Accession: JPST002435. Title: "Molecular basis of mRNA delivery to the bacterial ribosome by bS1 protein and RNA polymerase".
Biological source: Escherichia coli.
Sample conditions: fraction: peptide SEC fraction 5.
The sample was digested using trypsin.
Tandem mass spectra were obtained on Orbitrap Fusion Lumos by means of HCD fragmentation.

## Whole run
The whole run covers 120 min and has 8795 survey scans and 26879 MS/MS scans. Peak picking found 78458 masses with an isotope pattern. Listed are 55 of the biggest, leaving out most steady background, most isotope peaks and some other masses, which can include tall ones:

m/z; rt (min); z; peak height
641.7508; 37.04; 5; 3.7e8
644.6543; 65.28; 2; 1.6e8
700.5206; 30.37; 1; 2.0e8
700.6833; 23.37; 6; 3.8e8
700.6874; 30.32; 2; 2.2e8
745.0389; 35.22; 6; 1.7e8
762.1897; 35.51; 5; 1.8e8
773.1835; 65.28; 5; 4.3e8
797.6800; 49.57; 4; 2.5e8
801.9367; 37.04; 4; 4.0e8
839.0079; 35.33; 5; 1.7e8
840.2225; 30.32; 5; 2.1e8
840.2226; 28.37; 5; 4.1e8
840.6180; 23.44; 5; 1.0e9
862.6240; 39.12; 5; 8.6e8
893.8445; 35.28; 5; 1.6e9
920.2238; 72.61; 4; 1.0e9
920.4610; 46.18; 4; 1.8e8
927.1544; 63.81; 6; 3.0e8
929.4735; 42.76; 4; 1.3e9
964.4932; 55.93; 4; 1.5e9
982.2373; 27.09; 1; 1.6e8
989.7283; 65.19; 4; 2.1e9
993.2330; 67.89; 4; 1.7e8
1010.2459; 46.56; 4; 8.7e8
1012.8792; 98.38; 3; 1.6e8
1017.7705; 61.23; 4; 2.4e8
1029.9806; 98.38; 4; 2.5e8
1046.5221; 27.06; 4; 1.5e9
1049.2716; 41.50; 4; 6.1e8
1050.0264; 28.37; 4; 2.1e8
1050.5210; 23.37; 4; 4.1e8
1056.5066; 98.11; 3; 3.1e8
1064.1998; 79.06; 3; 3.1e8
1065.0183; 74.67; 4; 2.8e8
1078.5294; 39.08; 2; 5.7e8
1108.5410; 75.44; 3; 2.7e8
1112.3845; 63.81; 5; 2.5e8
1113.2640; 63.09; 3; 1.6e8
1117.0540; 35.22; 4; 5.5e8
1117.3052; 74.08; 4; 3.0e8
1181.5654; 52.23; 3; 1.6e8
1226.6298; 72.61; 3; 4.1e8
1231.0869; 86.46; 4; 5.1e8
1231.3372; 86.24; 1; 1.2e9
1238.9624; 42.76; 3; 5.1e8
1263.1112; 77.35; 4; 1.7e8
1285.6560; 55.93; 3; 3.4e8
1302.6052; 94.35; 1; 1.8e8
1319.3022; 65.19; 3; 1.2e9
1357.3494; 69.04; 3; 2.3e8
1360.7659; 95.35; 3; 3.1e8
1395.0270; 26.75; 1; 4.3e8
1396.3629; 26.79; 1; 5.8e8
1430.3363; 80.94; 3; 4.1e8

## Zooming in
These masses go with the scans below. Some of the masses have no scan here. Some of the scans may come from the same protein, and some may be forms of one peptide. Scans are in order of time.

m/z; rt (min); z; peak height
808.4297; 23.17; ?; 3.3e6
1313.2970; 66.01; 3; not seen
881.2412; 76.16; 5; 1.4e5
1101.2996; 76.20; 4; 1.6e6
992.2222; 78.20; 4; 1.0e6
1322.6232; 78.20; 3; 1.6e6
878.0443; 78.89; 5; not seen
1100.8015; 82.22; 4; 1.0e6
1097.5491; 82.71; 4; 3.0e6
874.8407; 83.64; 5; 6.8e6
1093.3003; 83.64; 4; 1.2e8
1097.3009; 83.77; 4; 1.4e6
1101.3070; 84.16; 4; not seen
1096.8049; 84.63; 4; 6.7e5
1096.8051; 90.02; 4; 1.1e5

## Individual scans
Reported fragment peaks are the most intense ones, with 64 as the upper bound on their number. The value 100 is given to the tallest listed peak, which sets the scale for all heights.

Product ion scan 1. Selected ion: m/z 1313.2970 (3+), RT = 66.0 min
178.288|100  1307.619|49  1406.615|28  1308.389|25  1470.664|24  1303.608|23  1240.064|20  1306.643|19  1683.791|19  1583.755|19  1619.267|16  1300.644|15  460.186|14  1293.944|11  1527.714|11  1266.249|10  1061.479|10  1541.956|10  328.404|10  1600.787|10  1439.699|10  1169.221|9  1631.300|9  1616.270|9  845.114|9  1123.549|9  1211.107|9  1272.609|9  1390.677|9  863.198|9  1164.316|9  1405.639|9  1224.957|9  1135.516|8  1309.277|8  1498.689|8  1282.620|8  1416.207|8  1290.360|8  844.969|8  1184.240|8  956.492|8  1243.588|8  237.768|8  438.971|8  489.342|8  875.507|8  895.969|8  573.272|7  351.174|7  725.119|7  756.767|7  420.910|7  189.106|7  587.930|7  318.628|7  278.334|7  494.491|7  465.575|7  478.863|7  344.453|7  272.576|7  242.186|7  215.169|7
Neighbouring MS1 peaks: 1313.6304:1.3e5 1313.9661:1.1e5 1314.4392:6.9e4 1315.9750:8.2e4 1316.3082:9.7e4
Match: MGAEAIQALLKSMDLEQEC[Carbamidomethyl]EQLREELNETNSETK
Match confidence: 0.60
Source protein: DNA-directed RNA polymerase subunit beta' (rpoC, P0A8T8), if the peptide is right
Labelled peaks:
  189.106 y_3^2 +ETK
  1240.064 y_20^2
  1406.615 y_23^2 +SMD
  1470.664 y_24^2 +K
  1583.755 y_26^2 +LL
  1619.267 y_27^2 +A
  460.186 b_5
  573.272 b_6 +I
  1307.619 prec-NH3^3

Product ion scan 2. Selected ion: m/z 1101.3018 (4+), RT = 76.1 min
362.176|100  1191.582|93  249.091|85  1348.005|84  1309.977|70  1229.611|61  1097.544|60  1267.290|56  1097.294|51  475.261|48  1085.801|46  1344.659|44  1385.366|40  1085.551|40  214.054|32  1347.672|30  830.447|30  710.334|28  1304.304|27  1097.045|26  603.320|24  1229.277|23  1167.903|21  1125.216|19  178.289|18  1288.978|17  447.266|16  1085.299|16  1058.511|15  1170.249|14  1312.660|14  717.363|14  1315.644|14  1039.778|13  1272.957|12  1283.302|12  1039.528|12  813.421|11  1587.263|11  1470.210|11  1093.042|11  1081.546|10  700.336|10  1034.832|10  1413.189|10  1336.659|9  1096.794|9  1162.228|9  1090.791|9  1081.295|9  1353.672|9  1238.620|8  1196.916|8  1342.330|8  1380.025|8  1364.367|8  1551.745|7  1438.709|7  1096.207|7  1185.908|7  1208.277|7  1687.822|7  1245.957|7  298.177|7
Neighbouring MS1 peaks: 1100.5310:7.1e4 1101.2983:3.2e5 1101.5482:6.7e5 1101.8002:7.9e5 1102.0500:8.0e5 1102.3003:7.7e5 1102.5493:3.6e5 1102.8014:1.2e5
Match: TM[Oxidation]LLQNIAQSIAYNHPDC[Carbamidomethyl]VLMVLLIDERPEEVTEM[Oxidation]QR
Match confidence: 0.85
Source protein: Transcription termination factor Rho (rho, P0AG32)
Labelled peaks:
  710.334 y_11^2
  1238.620 y_20^2
  1344.659 y_22^2 +PD
  1413.189 y_23^2 +H
  1470.210 y_24^2 +N
  1551.745 y_25^2 +Y
  1034.832 y_25^3
  1587.263 y_26^2 +A
  1058.511 y_26^3
  1096.207 y_27^3 +I
  1125.216 y_28^3 +S
  1167.903 y_29^3 +Q
  1191.582 y_30^3 +A
  1229.277 y_31^3 +I
  1267.290 y_32^3 +N
  1309.977 y_33^3 +Q
  1347.672 y_34^3 +L
  1385.366 y_35^3 +L
  249.091 b_2 +TM[Oxidation]
  362.176 b_3 +L
  475.261 b_4 +L
  603.320 b_5 +Q
  717.363 b_6 +N
  830.447 b_7 +I
  1229.611 y_20-H2O^2
  298.177 b_3-CH4SO
  700.336 b_6-NH3
  813.421 b_7-NH3
  1312.660 b_23-H2O^2
  447.266 a_4
  1085.299 prec-CH4SO^4
  1096.794 prec-H2O^4
  1097.045 prec-NH3^4
  1085.551 prec-CH4SO^4 iso1
  1085.801 prec-CH4SO^4 iso2
  1097.294 prec-NH3^4 iso1
  1097.544 prec-NH3^4 iso2
  1348.005 y_34^3 iso1

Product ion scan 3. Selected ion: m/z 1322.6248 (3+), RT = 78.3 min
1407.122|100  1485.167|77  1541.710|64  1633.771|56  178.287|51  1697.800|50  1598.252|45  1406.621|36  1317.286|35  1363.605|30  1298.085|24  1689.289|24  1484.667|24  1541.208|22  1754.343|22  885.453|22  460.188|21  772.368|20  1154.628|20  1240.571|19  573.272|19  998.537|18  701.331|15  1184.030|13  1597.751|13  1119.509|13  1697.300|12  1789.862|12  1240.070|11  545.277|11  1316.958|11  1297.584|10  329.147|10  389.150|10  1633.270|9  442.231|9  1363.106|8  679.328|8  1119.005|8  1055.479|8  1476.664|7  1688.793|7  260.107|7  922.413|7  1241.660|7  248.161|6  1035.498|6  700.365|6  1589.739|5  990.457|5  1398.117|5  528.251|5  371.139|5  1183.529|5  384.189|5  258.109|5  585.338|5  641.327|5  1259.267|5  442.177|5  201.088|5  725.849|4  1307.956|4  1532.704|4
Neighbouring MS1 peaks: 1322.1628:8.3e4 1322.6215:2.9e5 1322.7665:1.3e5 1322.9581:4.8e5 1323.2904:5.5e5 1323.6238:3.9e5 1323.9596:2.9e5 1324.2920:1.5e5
Match: MGAEAIQALLK[Formyl]SMDLEQEC[Carbamidomethyl]EQLREELNETNSETK
Match confidence: 0.90
Source protein: DNA-directed RNA polymerase subunit beta' (rpoC, P0A8T8)
Labelled peaks:
  248.161 y_2 +TK
  679.328 y_6
  922.413 y_8 +NE
  1035.498 y_9 +L
  990.457 y_16^2
  1119.005 y_18^2 +QE
  1183.529 y_19^2 +E
  1240.070 y_20^2 +L
  1297.584 y_21^2 +D
  1363.106 y_22^2 +M
  1406.621 y_23^2 +S
  1484.667 y_24^2 +K[Formyl]
  1541.208 y_25^2 +L
  1597.751 y_26^2 +L
  1633.270 y_27^2 +A
  1697.300 y_28^2 +Q
  260.107 b_3 +MGA
  389.150 b_4 +E
  460.188 b_5 +A
  573.272 b_6 +I
  701.331 b_7 +Q
  772.368 b_8 +A
  885.453 b_9 +L
  998.537 b_10 +L
  1154.628 b_11 +K[Formyl]
  1241.660 b_12 +S
  1398.117 y_23-NH3^2
  1532.704 y_25-NH3^2
  1688.793 y_28-NH3^2
  371.139 b_4-H2O
  442.177 b_5-H2O
  545.277 a_6
  1316.958 prec-NH3^3
  258.109 GAE internal
  329.147 GAEA internal
  442.231 EAIQ internal
  1119.509 y_18^2 iso1
  1184.030 y_19^2 iso1
  1240.571 y_20^2 iso1
  1298.085 y_21^2 iso1
  1317.286 prec-NH3^3 iso1
  1407.122 y_23^2 iso1
  1485.167 y_24^2 iso1
  1541.710 y_25^2 iso1
  1598.252 y_26^2 iso1
  1689.289 y_28-NH3^2 iso1

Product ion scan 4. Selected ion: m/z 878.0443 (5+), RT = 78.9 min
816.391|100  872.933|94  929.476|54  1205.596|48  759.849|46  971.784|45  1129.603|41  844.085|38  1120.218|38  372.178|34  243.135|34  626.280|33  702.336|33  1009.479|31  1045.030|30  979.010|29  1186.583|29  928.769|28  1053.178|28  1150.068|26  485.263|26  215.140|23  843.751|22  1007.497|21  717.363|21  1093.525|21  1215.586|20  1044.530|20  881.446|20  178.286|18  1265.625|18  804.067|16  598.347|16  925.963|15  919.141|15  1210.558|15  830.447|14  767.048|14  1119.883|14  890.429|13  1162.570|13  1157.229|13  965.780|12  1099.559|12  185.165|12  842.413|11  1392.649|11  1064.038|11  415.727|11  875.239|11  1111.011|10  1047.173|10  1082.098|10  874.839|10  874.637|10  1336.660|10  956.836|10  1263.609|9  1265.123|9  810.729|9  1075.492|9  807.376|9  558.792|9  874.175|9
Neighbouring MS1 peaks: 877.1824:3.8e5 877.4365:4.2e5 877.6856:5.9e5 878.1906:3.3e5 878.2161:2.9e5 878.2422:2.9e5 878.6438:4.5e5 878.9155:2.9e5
Against scan 2, the neutral mass is about 15.99 Da lighter. Shared peaks include scan 2's b_6 and b_7. Moved by the same mass, divided by the ion's charge: scan 2's y_11^2 to 702.336, y_22^2 to 1336.660, y_26^3 to 1053.178, y_28^3 to 1119.883, y_29^3 to 1162.570.
Match: TM[Oxidation]LLQNIAQSIAYNHPDC[Carbamidomethyl]VLMVLLIDERPEEVTEMQR
Match confidence: 0.90
Source protein: Transcription termination factor Rho (rho, P0AG32)
Labelled peaks:
  702.336 y_11^2
  759.849 y_12^2 +D
  816.391 y_13^2 +I
  872.933 y_14^2 +L
  929.476 y_15^2 +L
  979.010 y_16^2 +V
  1044.530 y_17^2 +M
  1336.660 y_22^2
  1053.178 y_26^3
  1119.883 y_28^3 +SI
  1162.570 y_29^3 +Q
  717.363 b_6
  830.447 b_7 +I
  1093.525 b_19^2
  1150.068 b_20^2 +L
  1215.586 b_21^2 +M
  1265.123 b_22^2 +V
  874.637 prec-NH3^5
  874.839 prec-NH3^5 iso1
  1045.030 y_17^2 iso1
  1120.218 y_28^3 iso1
  1265.625 b_22^2 iso1

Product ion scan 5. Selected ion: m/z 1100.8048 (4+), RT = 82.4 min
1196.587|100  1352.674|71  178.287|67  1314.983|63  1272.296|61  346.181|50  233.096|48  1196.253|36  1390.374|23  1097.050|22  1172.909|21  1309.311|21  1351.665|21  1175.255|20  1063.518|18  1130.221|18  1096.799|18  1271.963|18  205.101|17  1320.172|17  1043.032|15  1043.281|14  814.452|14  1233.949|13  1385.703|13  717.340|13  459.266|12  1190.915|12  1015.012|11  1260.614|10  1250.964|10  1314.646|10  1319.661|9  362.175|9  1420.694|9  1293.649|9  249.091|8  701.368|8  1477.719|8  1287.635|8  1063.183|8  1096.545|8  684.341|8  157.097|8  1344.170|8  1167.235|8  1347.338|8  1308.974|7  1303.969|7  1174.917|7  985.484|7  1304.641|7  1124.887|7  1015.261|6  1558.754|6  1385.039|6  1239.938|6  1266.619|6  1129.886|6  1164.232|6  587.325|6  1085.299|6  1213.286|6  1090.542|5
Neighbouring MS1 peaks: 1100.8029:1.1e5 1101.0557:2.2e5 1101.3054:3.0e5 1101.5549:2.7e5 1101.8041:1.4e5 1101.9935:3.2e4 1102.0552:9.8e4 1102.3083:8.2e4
Match: TMLLQNIAQSIAYNHPDC[Carbamidomethyl]VLMVLLIDERPEE[Methyl]VTEM[Oxidation]QR
Match confidence: 0.10
Competing matches: TMLLQNIAQSIAYNHPDC[Carbamidomethyl]VLMVLLIDERPEEVTE[Methyl]M[Oxidation]QR [0.10]; TMLLQNIAQSIAYNHPDC[Carbamidomethyl]VLMVLLIDERPE[Methyl]EVTEM[Oxidation]QR [0.10]; TMLLQNIAQSIAYNHPDC[Carbamidomethyl]VLMVLLIDE[Methyl]RPEEVTEM[Oxidation]QR [0.05]
Source protein: Transcription termination factor Rho (rho, P0AG32), if the peptide is right
Labelled peaks, assuming the first:
  1304.641 y_10
  717.340 y_11^2 +E
  1351.665 y_22^2
  1558.754 y_25^2 +YNH
  1063.183 y_26^3 +A
  1129.886 y_28^3 +SI
  1196.253 y_30^3 +AQ
  1233.949 y_31^3 +I
  1271.963 y_32^3 +N
  1314.646 y_33^3 +Q
  233.096 b_2 +TM
  346.181 b_3 +L
  459.266 b_4 +L
  587.325 b_5 +Q
  701.368 b_6 +N
  814.452 b_7 +I
  1319.661 y_22-CH4SO^2
  684.341 b_6-NH3
  205.101 a_2
  1096.545 prec-NH3^4
  1063.518 y_26^3 iso1
  1096.799 prec-NH3^4 iso1
  1097.050 prec-NH3^4 iso2
  1130.221 y_28^3 iso1
  1196.587 y_30^3 iso1
  1272.296 y_32^3 iso1
  1320.172 y_22-CH4SO^2 iso1

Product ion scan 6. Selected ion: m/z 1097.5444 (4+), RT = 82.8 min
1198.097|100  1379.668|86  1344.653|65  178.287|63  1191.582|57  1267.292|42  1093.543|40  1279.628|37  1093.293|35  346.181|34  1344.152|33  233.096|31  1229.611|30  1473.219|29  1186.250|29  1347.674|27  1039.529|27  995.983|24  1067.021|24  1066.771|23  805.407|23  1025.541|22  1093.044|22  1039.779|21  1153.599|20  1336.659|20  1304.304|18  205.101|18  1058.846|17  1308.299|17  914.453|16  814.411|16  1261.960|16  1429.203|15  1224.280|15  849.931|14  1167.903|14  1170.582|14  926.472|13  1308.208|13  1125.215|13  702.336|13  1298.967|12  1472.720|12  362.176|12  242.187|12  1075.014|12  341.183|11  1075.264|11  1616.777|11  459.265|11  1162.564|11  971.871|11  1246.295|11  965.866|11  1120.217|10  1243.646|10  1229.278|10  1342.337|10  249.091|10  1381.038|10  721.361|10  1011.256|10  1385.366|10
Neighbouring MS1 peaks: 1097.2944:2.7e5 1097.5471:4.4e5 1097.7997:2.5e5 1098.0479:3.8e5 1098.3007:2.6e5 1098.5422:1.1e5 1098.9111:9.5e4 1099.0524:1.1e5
Match: TMLLQN[Deamidated]IAQSIAYNHPDC[Carbamidomethyl]VLM[Oxidation]VLLIDERPEEVTEMQR
Match confidence: 0.20
Competing matches: TMLLQNIAQSIAYN[Deamidated]HPDC[Carbamidomethyl]VLM[Oxidation]VLLIDERPEEVTEMQR [0.15]; TMLLQNIAQSIAYNHPDC[Carbamidomethyl]VLM[Oxidation]VLLIDERPEEVTEMQR via the M+1 peak [0.05]; TMLLQNIAQ[Deamidated]SIAYNHPDC[Carbamidomethyl]VLM[Oxidation]VLLIDERPEEVTEMQR [0.05]
Source protein: Transcription termination factor Rho (rho, P0AG32), if the peptide is right
Labelled peaks, assuming the first:
  1344.653 y_22^2
  1125.215 y_28^3
  1167.903 y_29^3 +Q
  1191.582 y_30^3 +A
  1229.278 y_31^3 +I
  1011.256 y_34^4 +LQN[Deamidated]
  1039.529 y_35^4 +L
  233.096 b_2 +TM
  346.181 b_3 +L
  459.265 b_4 +L
  1229.611 y_20-H2O^2
  205.101 a_2
  1093.044 prec-H2O^4
  1093.293 prec-NH3^4
  1039.779 y_35^4 iso1
  1093.543 prec-NH3^4 iso1

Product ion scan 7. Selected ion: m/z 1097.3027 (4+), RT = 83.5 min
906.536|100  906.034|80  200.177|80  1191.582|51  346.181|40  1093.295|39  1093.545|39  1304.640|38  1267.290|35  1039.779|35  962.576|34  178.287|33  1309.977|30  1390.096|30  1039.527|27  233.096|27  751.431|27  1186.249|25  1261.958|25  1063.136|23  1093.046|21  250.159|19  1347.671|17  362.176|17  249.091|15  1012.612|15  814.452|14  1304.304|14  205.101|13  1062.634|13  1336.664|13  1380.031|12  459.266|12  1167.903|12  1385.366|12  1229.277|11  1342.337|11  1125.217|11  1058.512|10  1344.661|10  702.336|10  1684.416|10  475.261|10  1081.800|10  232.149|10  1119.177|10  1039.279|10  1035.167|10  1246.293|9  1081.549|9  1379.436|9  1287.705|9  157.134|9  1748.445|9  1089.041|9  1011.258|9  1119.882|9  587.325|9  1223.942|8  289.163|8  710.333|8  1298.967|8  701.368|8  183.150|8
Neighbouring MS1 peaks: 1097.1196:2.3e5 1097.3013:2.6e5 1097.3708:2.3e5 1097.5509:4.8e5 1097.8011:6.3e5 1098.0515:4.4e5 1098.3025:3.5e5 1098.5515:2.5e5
Match: TMLLQNIAQSIAYNHPDC[Carbamidomethyl]VLMVLLIDERPEEVTEM[Oxidation]QR
Match confidence: 0.50
Competing matches: TMLLQNIAQSIAYNHPDC[Carbamidomethyl]VLM[Oxidation]VLLIDERPEEVTEMQR [0.40]
Source protein: Transcription termination factor Rho (rho, P0AG32)
Labelled peaks, assuming the first:
  710.333 y_11^2
  1344.661 y_22^2
  1058.512 y_26^3
  1125.217 y_28^3 +SI
  1167.903 y_29^3 +Q
  1191.582 y_30^3 +A
  1229.277 y_31^3 +I
  1267.290 y_32^3 +N
  1309.977 y_33^3 +Q
  1347.671 y_34^3 +L
  1385.366 y_35^3 +L
  1039.279 y_35^4
  233.096 b_2 +TM
  346.181 b_3 +L
  459.266 b_4 +L
  587.325 b_5 +Q
  701.368 b_6 +N
  814.452 b_7 +I
  205.101 a_2
  1093.046 prec-NH3^4
  1039.527 y_35^4 iso1
  1039.779 y_35^4 iso2
  1093.295 prec-NH3^4 iso1
  1093.545 prec-NH3^4 iso2

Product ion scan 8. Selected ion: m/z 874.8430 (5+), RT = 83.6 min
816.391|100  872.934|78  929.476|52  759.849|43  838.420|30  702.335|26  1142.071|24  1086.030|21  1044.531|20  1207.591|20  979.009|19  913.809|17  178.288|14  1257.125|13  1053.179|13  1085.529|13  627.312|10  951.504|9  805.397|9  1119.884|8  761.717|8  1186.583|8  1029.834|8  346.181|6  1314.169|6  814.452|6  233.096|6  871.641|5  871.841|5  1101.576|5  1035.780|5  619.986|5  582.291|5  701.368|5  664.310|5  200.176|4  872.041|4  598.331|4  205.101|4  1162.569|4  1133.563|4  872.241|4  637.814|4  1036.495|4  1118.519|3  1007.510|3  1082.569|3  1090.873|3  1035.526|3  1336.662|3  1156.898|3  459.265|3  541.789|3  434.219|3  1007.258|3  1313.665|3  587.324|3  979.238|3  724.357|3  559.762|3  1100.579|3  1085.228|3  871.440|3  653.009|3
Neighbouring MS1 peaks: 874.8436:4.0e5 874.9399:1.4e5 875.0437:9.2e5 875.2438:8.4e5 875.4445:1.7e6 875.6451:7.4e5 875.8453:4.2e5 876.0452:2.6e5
Relative to scan 4, this peptide measures about 16.01 Da lighter. The peaks in common include scan 4's y_14^2, y_15^2, y_16^2, y_17^2, y_22^2, y_26^3, y_28^3 and y_29^3. Shifted by that mass, divided by the ion's charge: that scan's b_6 to 701.368, b_7 to 814.452, b_19^2 to 1085.529, b_20^2 to 1142.071, b_21^2 to 1207.591.
Match: TMLLQNIAQSIAYNHPDC[Carbamidomethyl]VLMVLLIDERPEEVTEMQR
Match confidence: 0.99
Source protein: Transcription termination factor Rho (rho, P0AG32)
Labelled peaks:
  434.219 y_3 +MQR
  664.310 y_5 +TE
  1118.519 y_9
  559.762 y_9^2
  637.814 y_10^2 +R
  702.335 y_11^2 +E
  759.849 y_12^2 +D
  816.391 y_13^2 +I
  872.934 y_14^2 +L
  582.291 y_14^3
  929.476 y_15^2 +L
  619.986 y_15^3
  979.009 y_16^2 +V
  653.009 y_16^3
  1044.531 y_17^2 +M
  1336.662 y_22^2
  1053.179 y_26^3
  1090.873 y_27^3 +I
  1119.884 y_28^3 +S
  1162.569 y_29^3 +Q
  233.096 b_2 +TM
  346.181 b_3 +L
  459.265 b_4 +L
  587.324 b_5 +Q
  701.368 b_6 +N
  814.452 b_7 +I
  1100.579 b_10 +AQS
  1085.529 b_19^2
  1142.071 b_20^2 +L
  1207.591 b_21^2 +M
  1257.125 b_22^2 +V
  1313.665 b_23^2 +L
  1035.526 y_17-H2O^2
  1082.569 b_10-H2O
  1133.563 b_20-NH3^2
  205.101 a_2
  871.440 prec-NH3^5
  871.641 prec-NH3^5 iso1
  871.841 prec-NH3^5 iso2
  872.041 prec-NH3^5 iso3
  1086.030 b_19^2 iso1
  1314.169 b_23^2 iso1

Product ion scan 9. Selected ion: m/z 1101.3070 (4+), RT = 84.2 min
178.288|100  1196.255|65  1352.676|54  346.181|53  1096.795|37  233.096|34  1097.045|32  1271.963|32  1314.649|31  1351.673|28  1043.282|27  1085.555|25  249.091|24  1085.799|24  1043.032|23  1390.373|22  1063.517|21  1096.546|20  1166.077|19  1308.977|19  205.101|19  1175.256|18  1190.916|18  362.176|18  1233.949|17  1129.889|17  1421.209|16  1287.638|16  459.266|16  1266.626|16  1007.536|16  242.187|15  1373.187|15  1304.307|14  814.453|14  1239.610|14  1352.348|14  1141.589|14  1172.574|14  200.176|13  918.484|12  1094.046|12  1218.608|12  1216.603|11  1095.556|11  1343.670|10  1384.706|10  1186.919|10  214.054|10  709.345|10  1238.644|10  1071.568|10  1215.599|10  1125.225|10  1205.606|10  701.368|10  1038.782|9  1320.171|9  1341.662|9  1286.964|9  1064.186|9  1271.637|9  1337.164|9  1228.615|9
Compared with scan 8, this peptide measures about 32.02 Da heavier. The peaks in common include that scan's b_2, b_3, b_4, b_6 and b_7.
Match: TMLLQNIAQSIAYNHPDC[Carbamidomethyl]VLM[Oxidation]VLLIDERPEEVTEM[Oxidation]QR
Match confidence: 0.60
Source protein: Transcription termination factor Rho (rho, P0AG32), if the peptide is right
Labelled peaks:
  1043.282 y_35^4
  233.096 b_2 +TM
  346.181 b_3 +L
  459.266 b_4 +L
  701.368 b_6 +QN
  814.453 b_7 +I
  1215.599 b_21^2
  205.101 a_2
  1096.795 prec-H2O^4
  1097.045 prec-NH3^4

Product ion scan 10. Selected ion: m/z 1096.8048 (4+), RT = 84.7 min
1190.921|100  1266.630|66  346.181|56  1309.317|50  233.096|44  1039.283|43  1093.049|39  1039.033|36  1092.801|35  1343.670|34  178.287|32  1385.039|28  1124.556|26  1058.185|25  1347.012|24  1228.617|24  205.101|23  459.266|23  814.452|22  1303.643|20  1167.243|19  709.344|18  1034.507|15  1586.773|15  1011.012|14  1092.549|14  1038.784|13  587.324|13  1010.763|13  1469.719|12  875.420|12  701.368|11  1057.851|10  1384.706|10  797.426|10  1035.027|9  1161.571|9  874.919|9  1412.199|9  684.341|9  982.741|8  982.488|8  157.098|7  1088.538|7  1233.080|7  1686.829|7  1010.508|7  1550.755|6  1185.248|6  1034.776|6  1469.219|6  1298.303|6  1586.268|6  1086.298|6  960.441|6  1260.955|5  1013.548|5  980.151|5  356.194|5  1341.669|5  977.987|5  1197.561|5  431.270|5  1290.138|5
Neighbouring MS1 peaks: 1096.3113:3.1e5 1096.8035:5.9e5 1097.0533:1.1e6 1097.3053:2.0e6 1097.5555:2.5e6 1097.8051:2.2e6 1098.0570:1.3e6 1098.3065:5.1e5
Match: TMLLQNIAQSIAYNHPDC[Carbamidomethyl]VLMVLLIDERPEEVTE[Methyl]MQR
Match confidence: 0.10
Competing matches: TMLLQNIAQSIAYNHPDC[Carbamidomethyl]VLMVLLIDERPE[Methyl]EVTEMQR [0.10]; TMLLQNIAQSIAYNHPDC[Carbamidomethyl]VLMVLLIDE[Methyl]RPEEVTEMQR [0.10]; TMLLQNIAQSIAYNHPDC[Carbamidomethyl]VLMVLLIDERPEE[Methyl]VTEMQR [0.10]
Source protein: Transcription termination factor Rho (rho, P0AG32), if the peptide is right
Labelled peaks, assuming the first:
  709.344 y_11^2
  1343.670 y_22^2
  1412.199 y_23^2 +H
  1469.219 y_24^2 +N
  1550.755 y_25^2 +Y
  1586.268 y_26^2 +A
  1057.851 y_26^3
  1124.556 y_28^3 +SI
  1167.243 y_29^3 +Q
  1190.921 y_30^3 +A
  1228.617 y_31^3 +I
  1266.630 y_32^3 +N
  1309.317 y_33^3 +Q
  1347.012 y_34^3 +L
  1010.508 y_34^4
  1384.706 y_35^3 +L
  1038.784 y_35^4
  233.096 b_2 +TM
  346.181 b_3 +L
  459.266 b_4 +L
  587.324 b_5 +Q
  701.368 b_6 +N
  814.452 b_7 +I
  1013.548 b_9 +AQ
  684.341 b_6-NH3
  797.426 b_7-NH3
  205.101 a_2
  431.270 a_4
  1092.549 prec-NH3^4
  356.194 LQN internal
  1010.763 y_34^4 iso1
  1011.012 y_34^4 iso2
  1039.033 y_35^4 iso1
  1039.283 y_35^4 iso2
  1058.185 y_26^3 iso1
  1092.801 prec-NH3^4 iso1
  1093.049 prec-NH3^4 iso2
  1385.039 y_35^3 iso1
  1469.719 y_24^2 iso1
  1586.773 y_26^2 iso1

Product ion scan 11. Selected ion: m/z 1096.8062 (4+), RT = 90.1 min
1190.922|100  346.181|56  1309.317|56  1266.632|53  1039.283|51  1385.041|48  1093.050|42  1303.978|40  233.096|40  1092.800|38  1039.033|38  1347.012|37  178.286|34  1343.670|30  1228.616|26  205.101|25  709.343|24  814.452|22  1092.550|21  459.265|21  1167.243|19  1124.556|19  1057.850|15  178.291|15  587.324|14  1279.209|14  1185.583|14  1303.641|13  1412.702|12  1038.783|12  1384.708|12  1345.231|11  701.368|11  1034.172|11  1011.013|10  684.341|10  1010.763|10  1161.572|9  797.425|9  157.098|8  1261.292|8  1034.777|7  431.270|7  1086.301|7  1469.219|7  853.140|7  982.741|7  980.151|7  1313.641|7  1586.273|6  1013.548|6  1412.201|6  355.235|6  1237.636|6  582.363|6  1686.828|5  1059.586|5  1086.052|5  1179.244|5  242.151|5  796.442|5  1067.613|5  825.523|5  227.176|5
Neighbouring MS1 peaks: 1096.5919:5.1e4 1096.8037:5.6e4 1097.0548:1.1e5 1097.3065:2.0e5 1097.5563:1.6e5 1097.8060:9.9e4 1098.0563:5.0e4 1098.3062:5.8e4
Match: TMLLQNIAQSIAYNHPDC[Carbamidomethyl]VLMVLLIDE[Methyl]RPEEVTEMQR
Match confidence: 0.10
Competing matches: TMLLQNIAQSIAYNHPDC[Carbamidomethyl]VLMVLLIDERPE[Methyl]EVTEMQR [0.10]; TMLLQNIAQSIAYNHPDC[Carbamidomethyl]VLMVLLIDERPEE[Methyl]VTEMQR [0.10]; TMLLQNIAQSIAYNHPDC[Carbamidomethyl]VLMVLLIDERPEEVTE[Methyl]MQR [0.10]
Source protein: Transcription termination factor Rho (rho, P0AG32), if the peptide is right
Labelled peaks, assuming the first:
  709.343 y_11^2
  1237.636 y_20^2
  1343.670 y_22^2 +PD
  1412.201 y_23^2 +H
  1469.219 y_24^2 +N
  1034.172 y_25^3 +Y
  1586.273 y_26^2 +A
  1057.850 y_26^3
  1124.556 y_28^3 +SI
  1167.243 y_29^3 +Q
  1190.922 y_30^3 +A
  1228.616 y_31^3 +I
  1266.632 y_32^3 +N
  1309.317 y_33^3 +Q
  1347.012 y_34^3 +L
  1384.708 y_35^3 +L
  1038.783 y_35^4
  233.096 b_2 +TM
  346.181 b_3 +L
  459.265 b_4 +L
  587.324 b_5 +Q
  701.368 b_6 +N
  814.452 b_7 +I
  1013.548 b_9 +AQ
  684.341 b_6-NH3
  796.442 b_7-H2O
  797.425 b_7-NH3
  205.101 a_2
  431.270 a_4
  1092.550 prec-NH3^4
  227.176 LL internal
  242.151 LQ internal
  355.235 LLQ internal
  1039.033 y_35^4 iso1
  1039.283 y_35^4 iso2
  1092.800 prec-NH3^4 iso1
  1093.050 prec-NH3^4 iso2
  1385.041 y_35^3 iso1
  1412.702 y_23^2 iso1

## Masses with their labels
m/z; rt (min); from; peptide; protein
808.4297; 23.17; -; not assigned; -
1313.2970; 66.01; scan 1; MGAEAIQALLKSMDLEQEC[Carbamidomethyl]EQLREELNETNSETK (uncertain); rpoC, if the peptide is right
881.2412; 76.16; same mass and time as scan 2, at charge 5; TM[Oxidation]LLQNIAQSIAYNHPDC[Carbamidomethyl]VLMVLLIDERPEEVTEM[Oxidation]QR; rho
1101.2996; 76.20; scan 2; TM[Oxidation]LLQNIAQSIAYNHPDC[Carbamidomethyl]VLMVLLIDERPEEVTEM[Oxidation]QR; rho
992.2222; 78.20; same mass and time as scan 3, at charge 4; MGAEAIQALLK[Formyl]SMDLEQEC[Carbamidomethyl]EQLREELNETNSETK; rpoC
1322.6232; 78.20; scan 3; MGAEAIQALLK[Formyl]SMDLEQEC[Carbamidomethyl]EQLREELNETNSETK; rpoC
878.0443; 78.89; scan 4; TM[Oxidation]LLQNIAQSIAYNHPDC[Carbamidomethyl]VLMVLLIDERPEEVTEMQR; rho
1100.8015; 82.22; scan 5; TMLLQNIAQSIAYNHPDC[Carbamidomethyl]VLMVLLIDERPEE[Methyl]VTEM[Oxidation]QR (only a guess); rho, if the peptide is right
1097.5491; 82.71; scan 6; TMLLQN[Deamidated]IAQSIAYNHPDC[Carbamidomethyl]VLM[Oxidation]VLLIDERPEEVTEMQR (only a guess); rho, if the peptide is right
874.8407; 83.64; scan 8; TMLLQNIAQSIAYNHPDC[Carbamidomethyl]VLMVLLIDERPEEVTEMQR; rho
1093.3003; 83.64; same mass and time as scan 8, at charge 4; TMLLQNIAQSIAYNHPDC[Carbamidomethyl]VLMVLLIDERPEEVTEMQR; rho
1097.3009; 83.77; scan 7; TMLLQNIAQSIAYNHPDC[Carbamidomethyl]VLMVLLIDERPEEVTEM[Oxidation]QR (site uncertain); rho
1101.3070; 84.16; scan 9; TMLLQNIAQSIAYNHPDC[Carbamidomethyl]VLM[Oxidation]VLLIDERPEEVTEM[Oxidation]QR (uncertain); rho, if the peptide is right
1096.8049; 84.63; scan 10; TMLLQNIAQSIAYNHPDC[Carbamidomethyl]VLMVLLIDERPEEVTE[Methyl]MQR (only a guess); rho, if the peptide is right
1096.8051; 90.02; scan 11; TMLLQNIAQSIAYNHPDC[Carbamidomethyl]VLMVLLIDE[Methyl]RPEEVTEMQR (only a guess); rho, if the peptide is right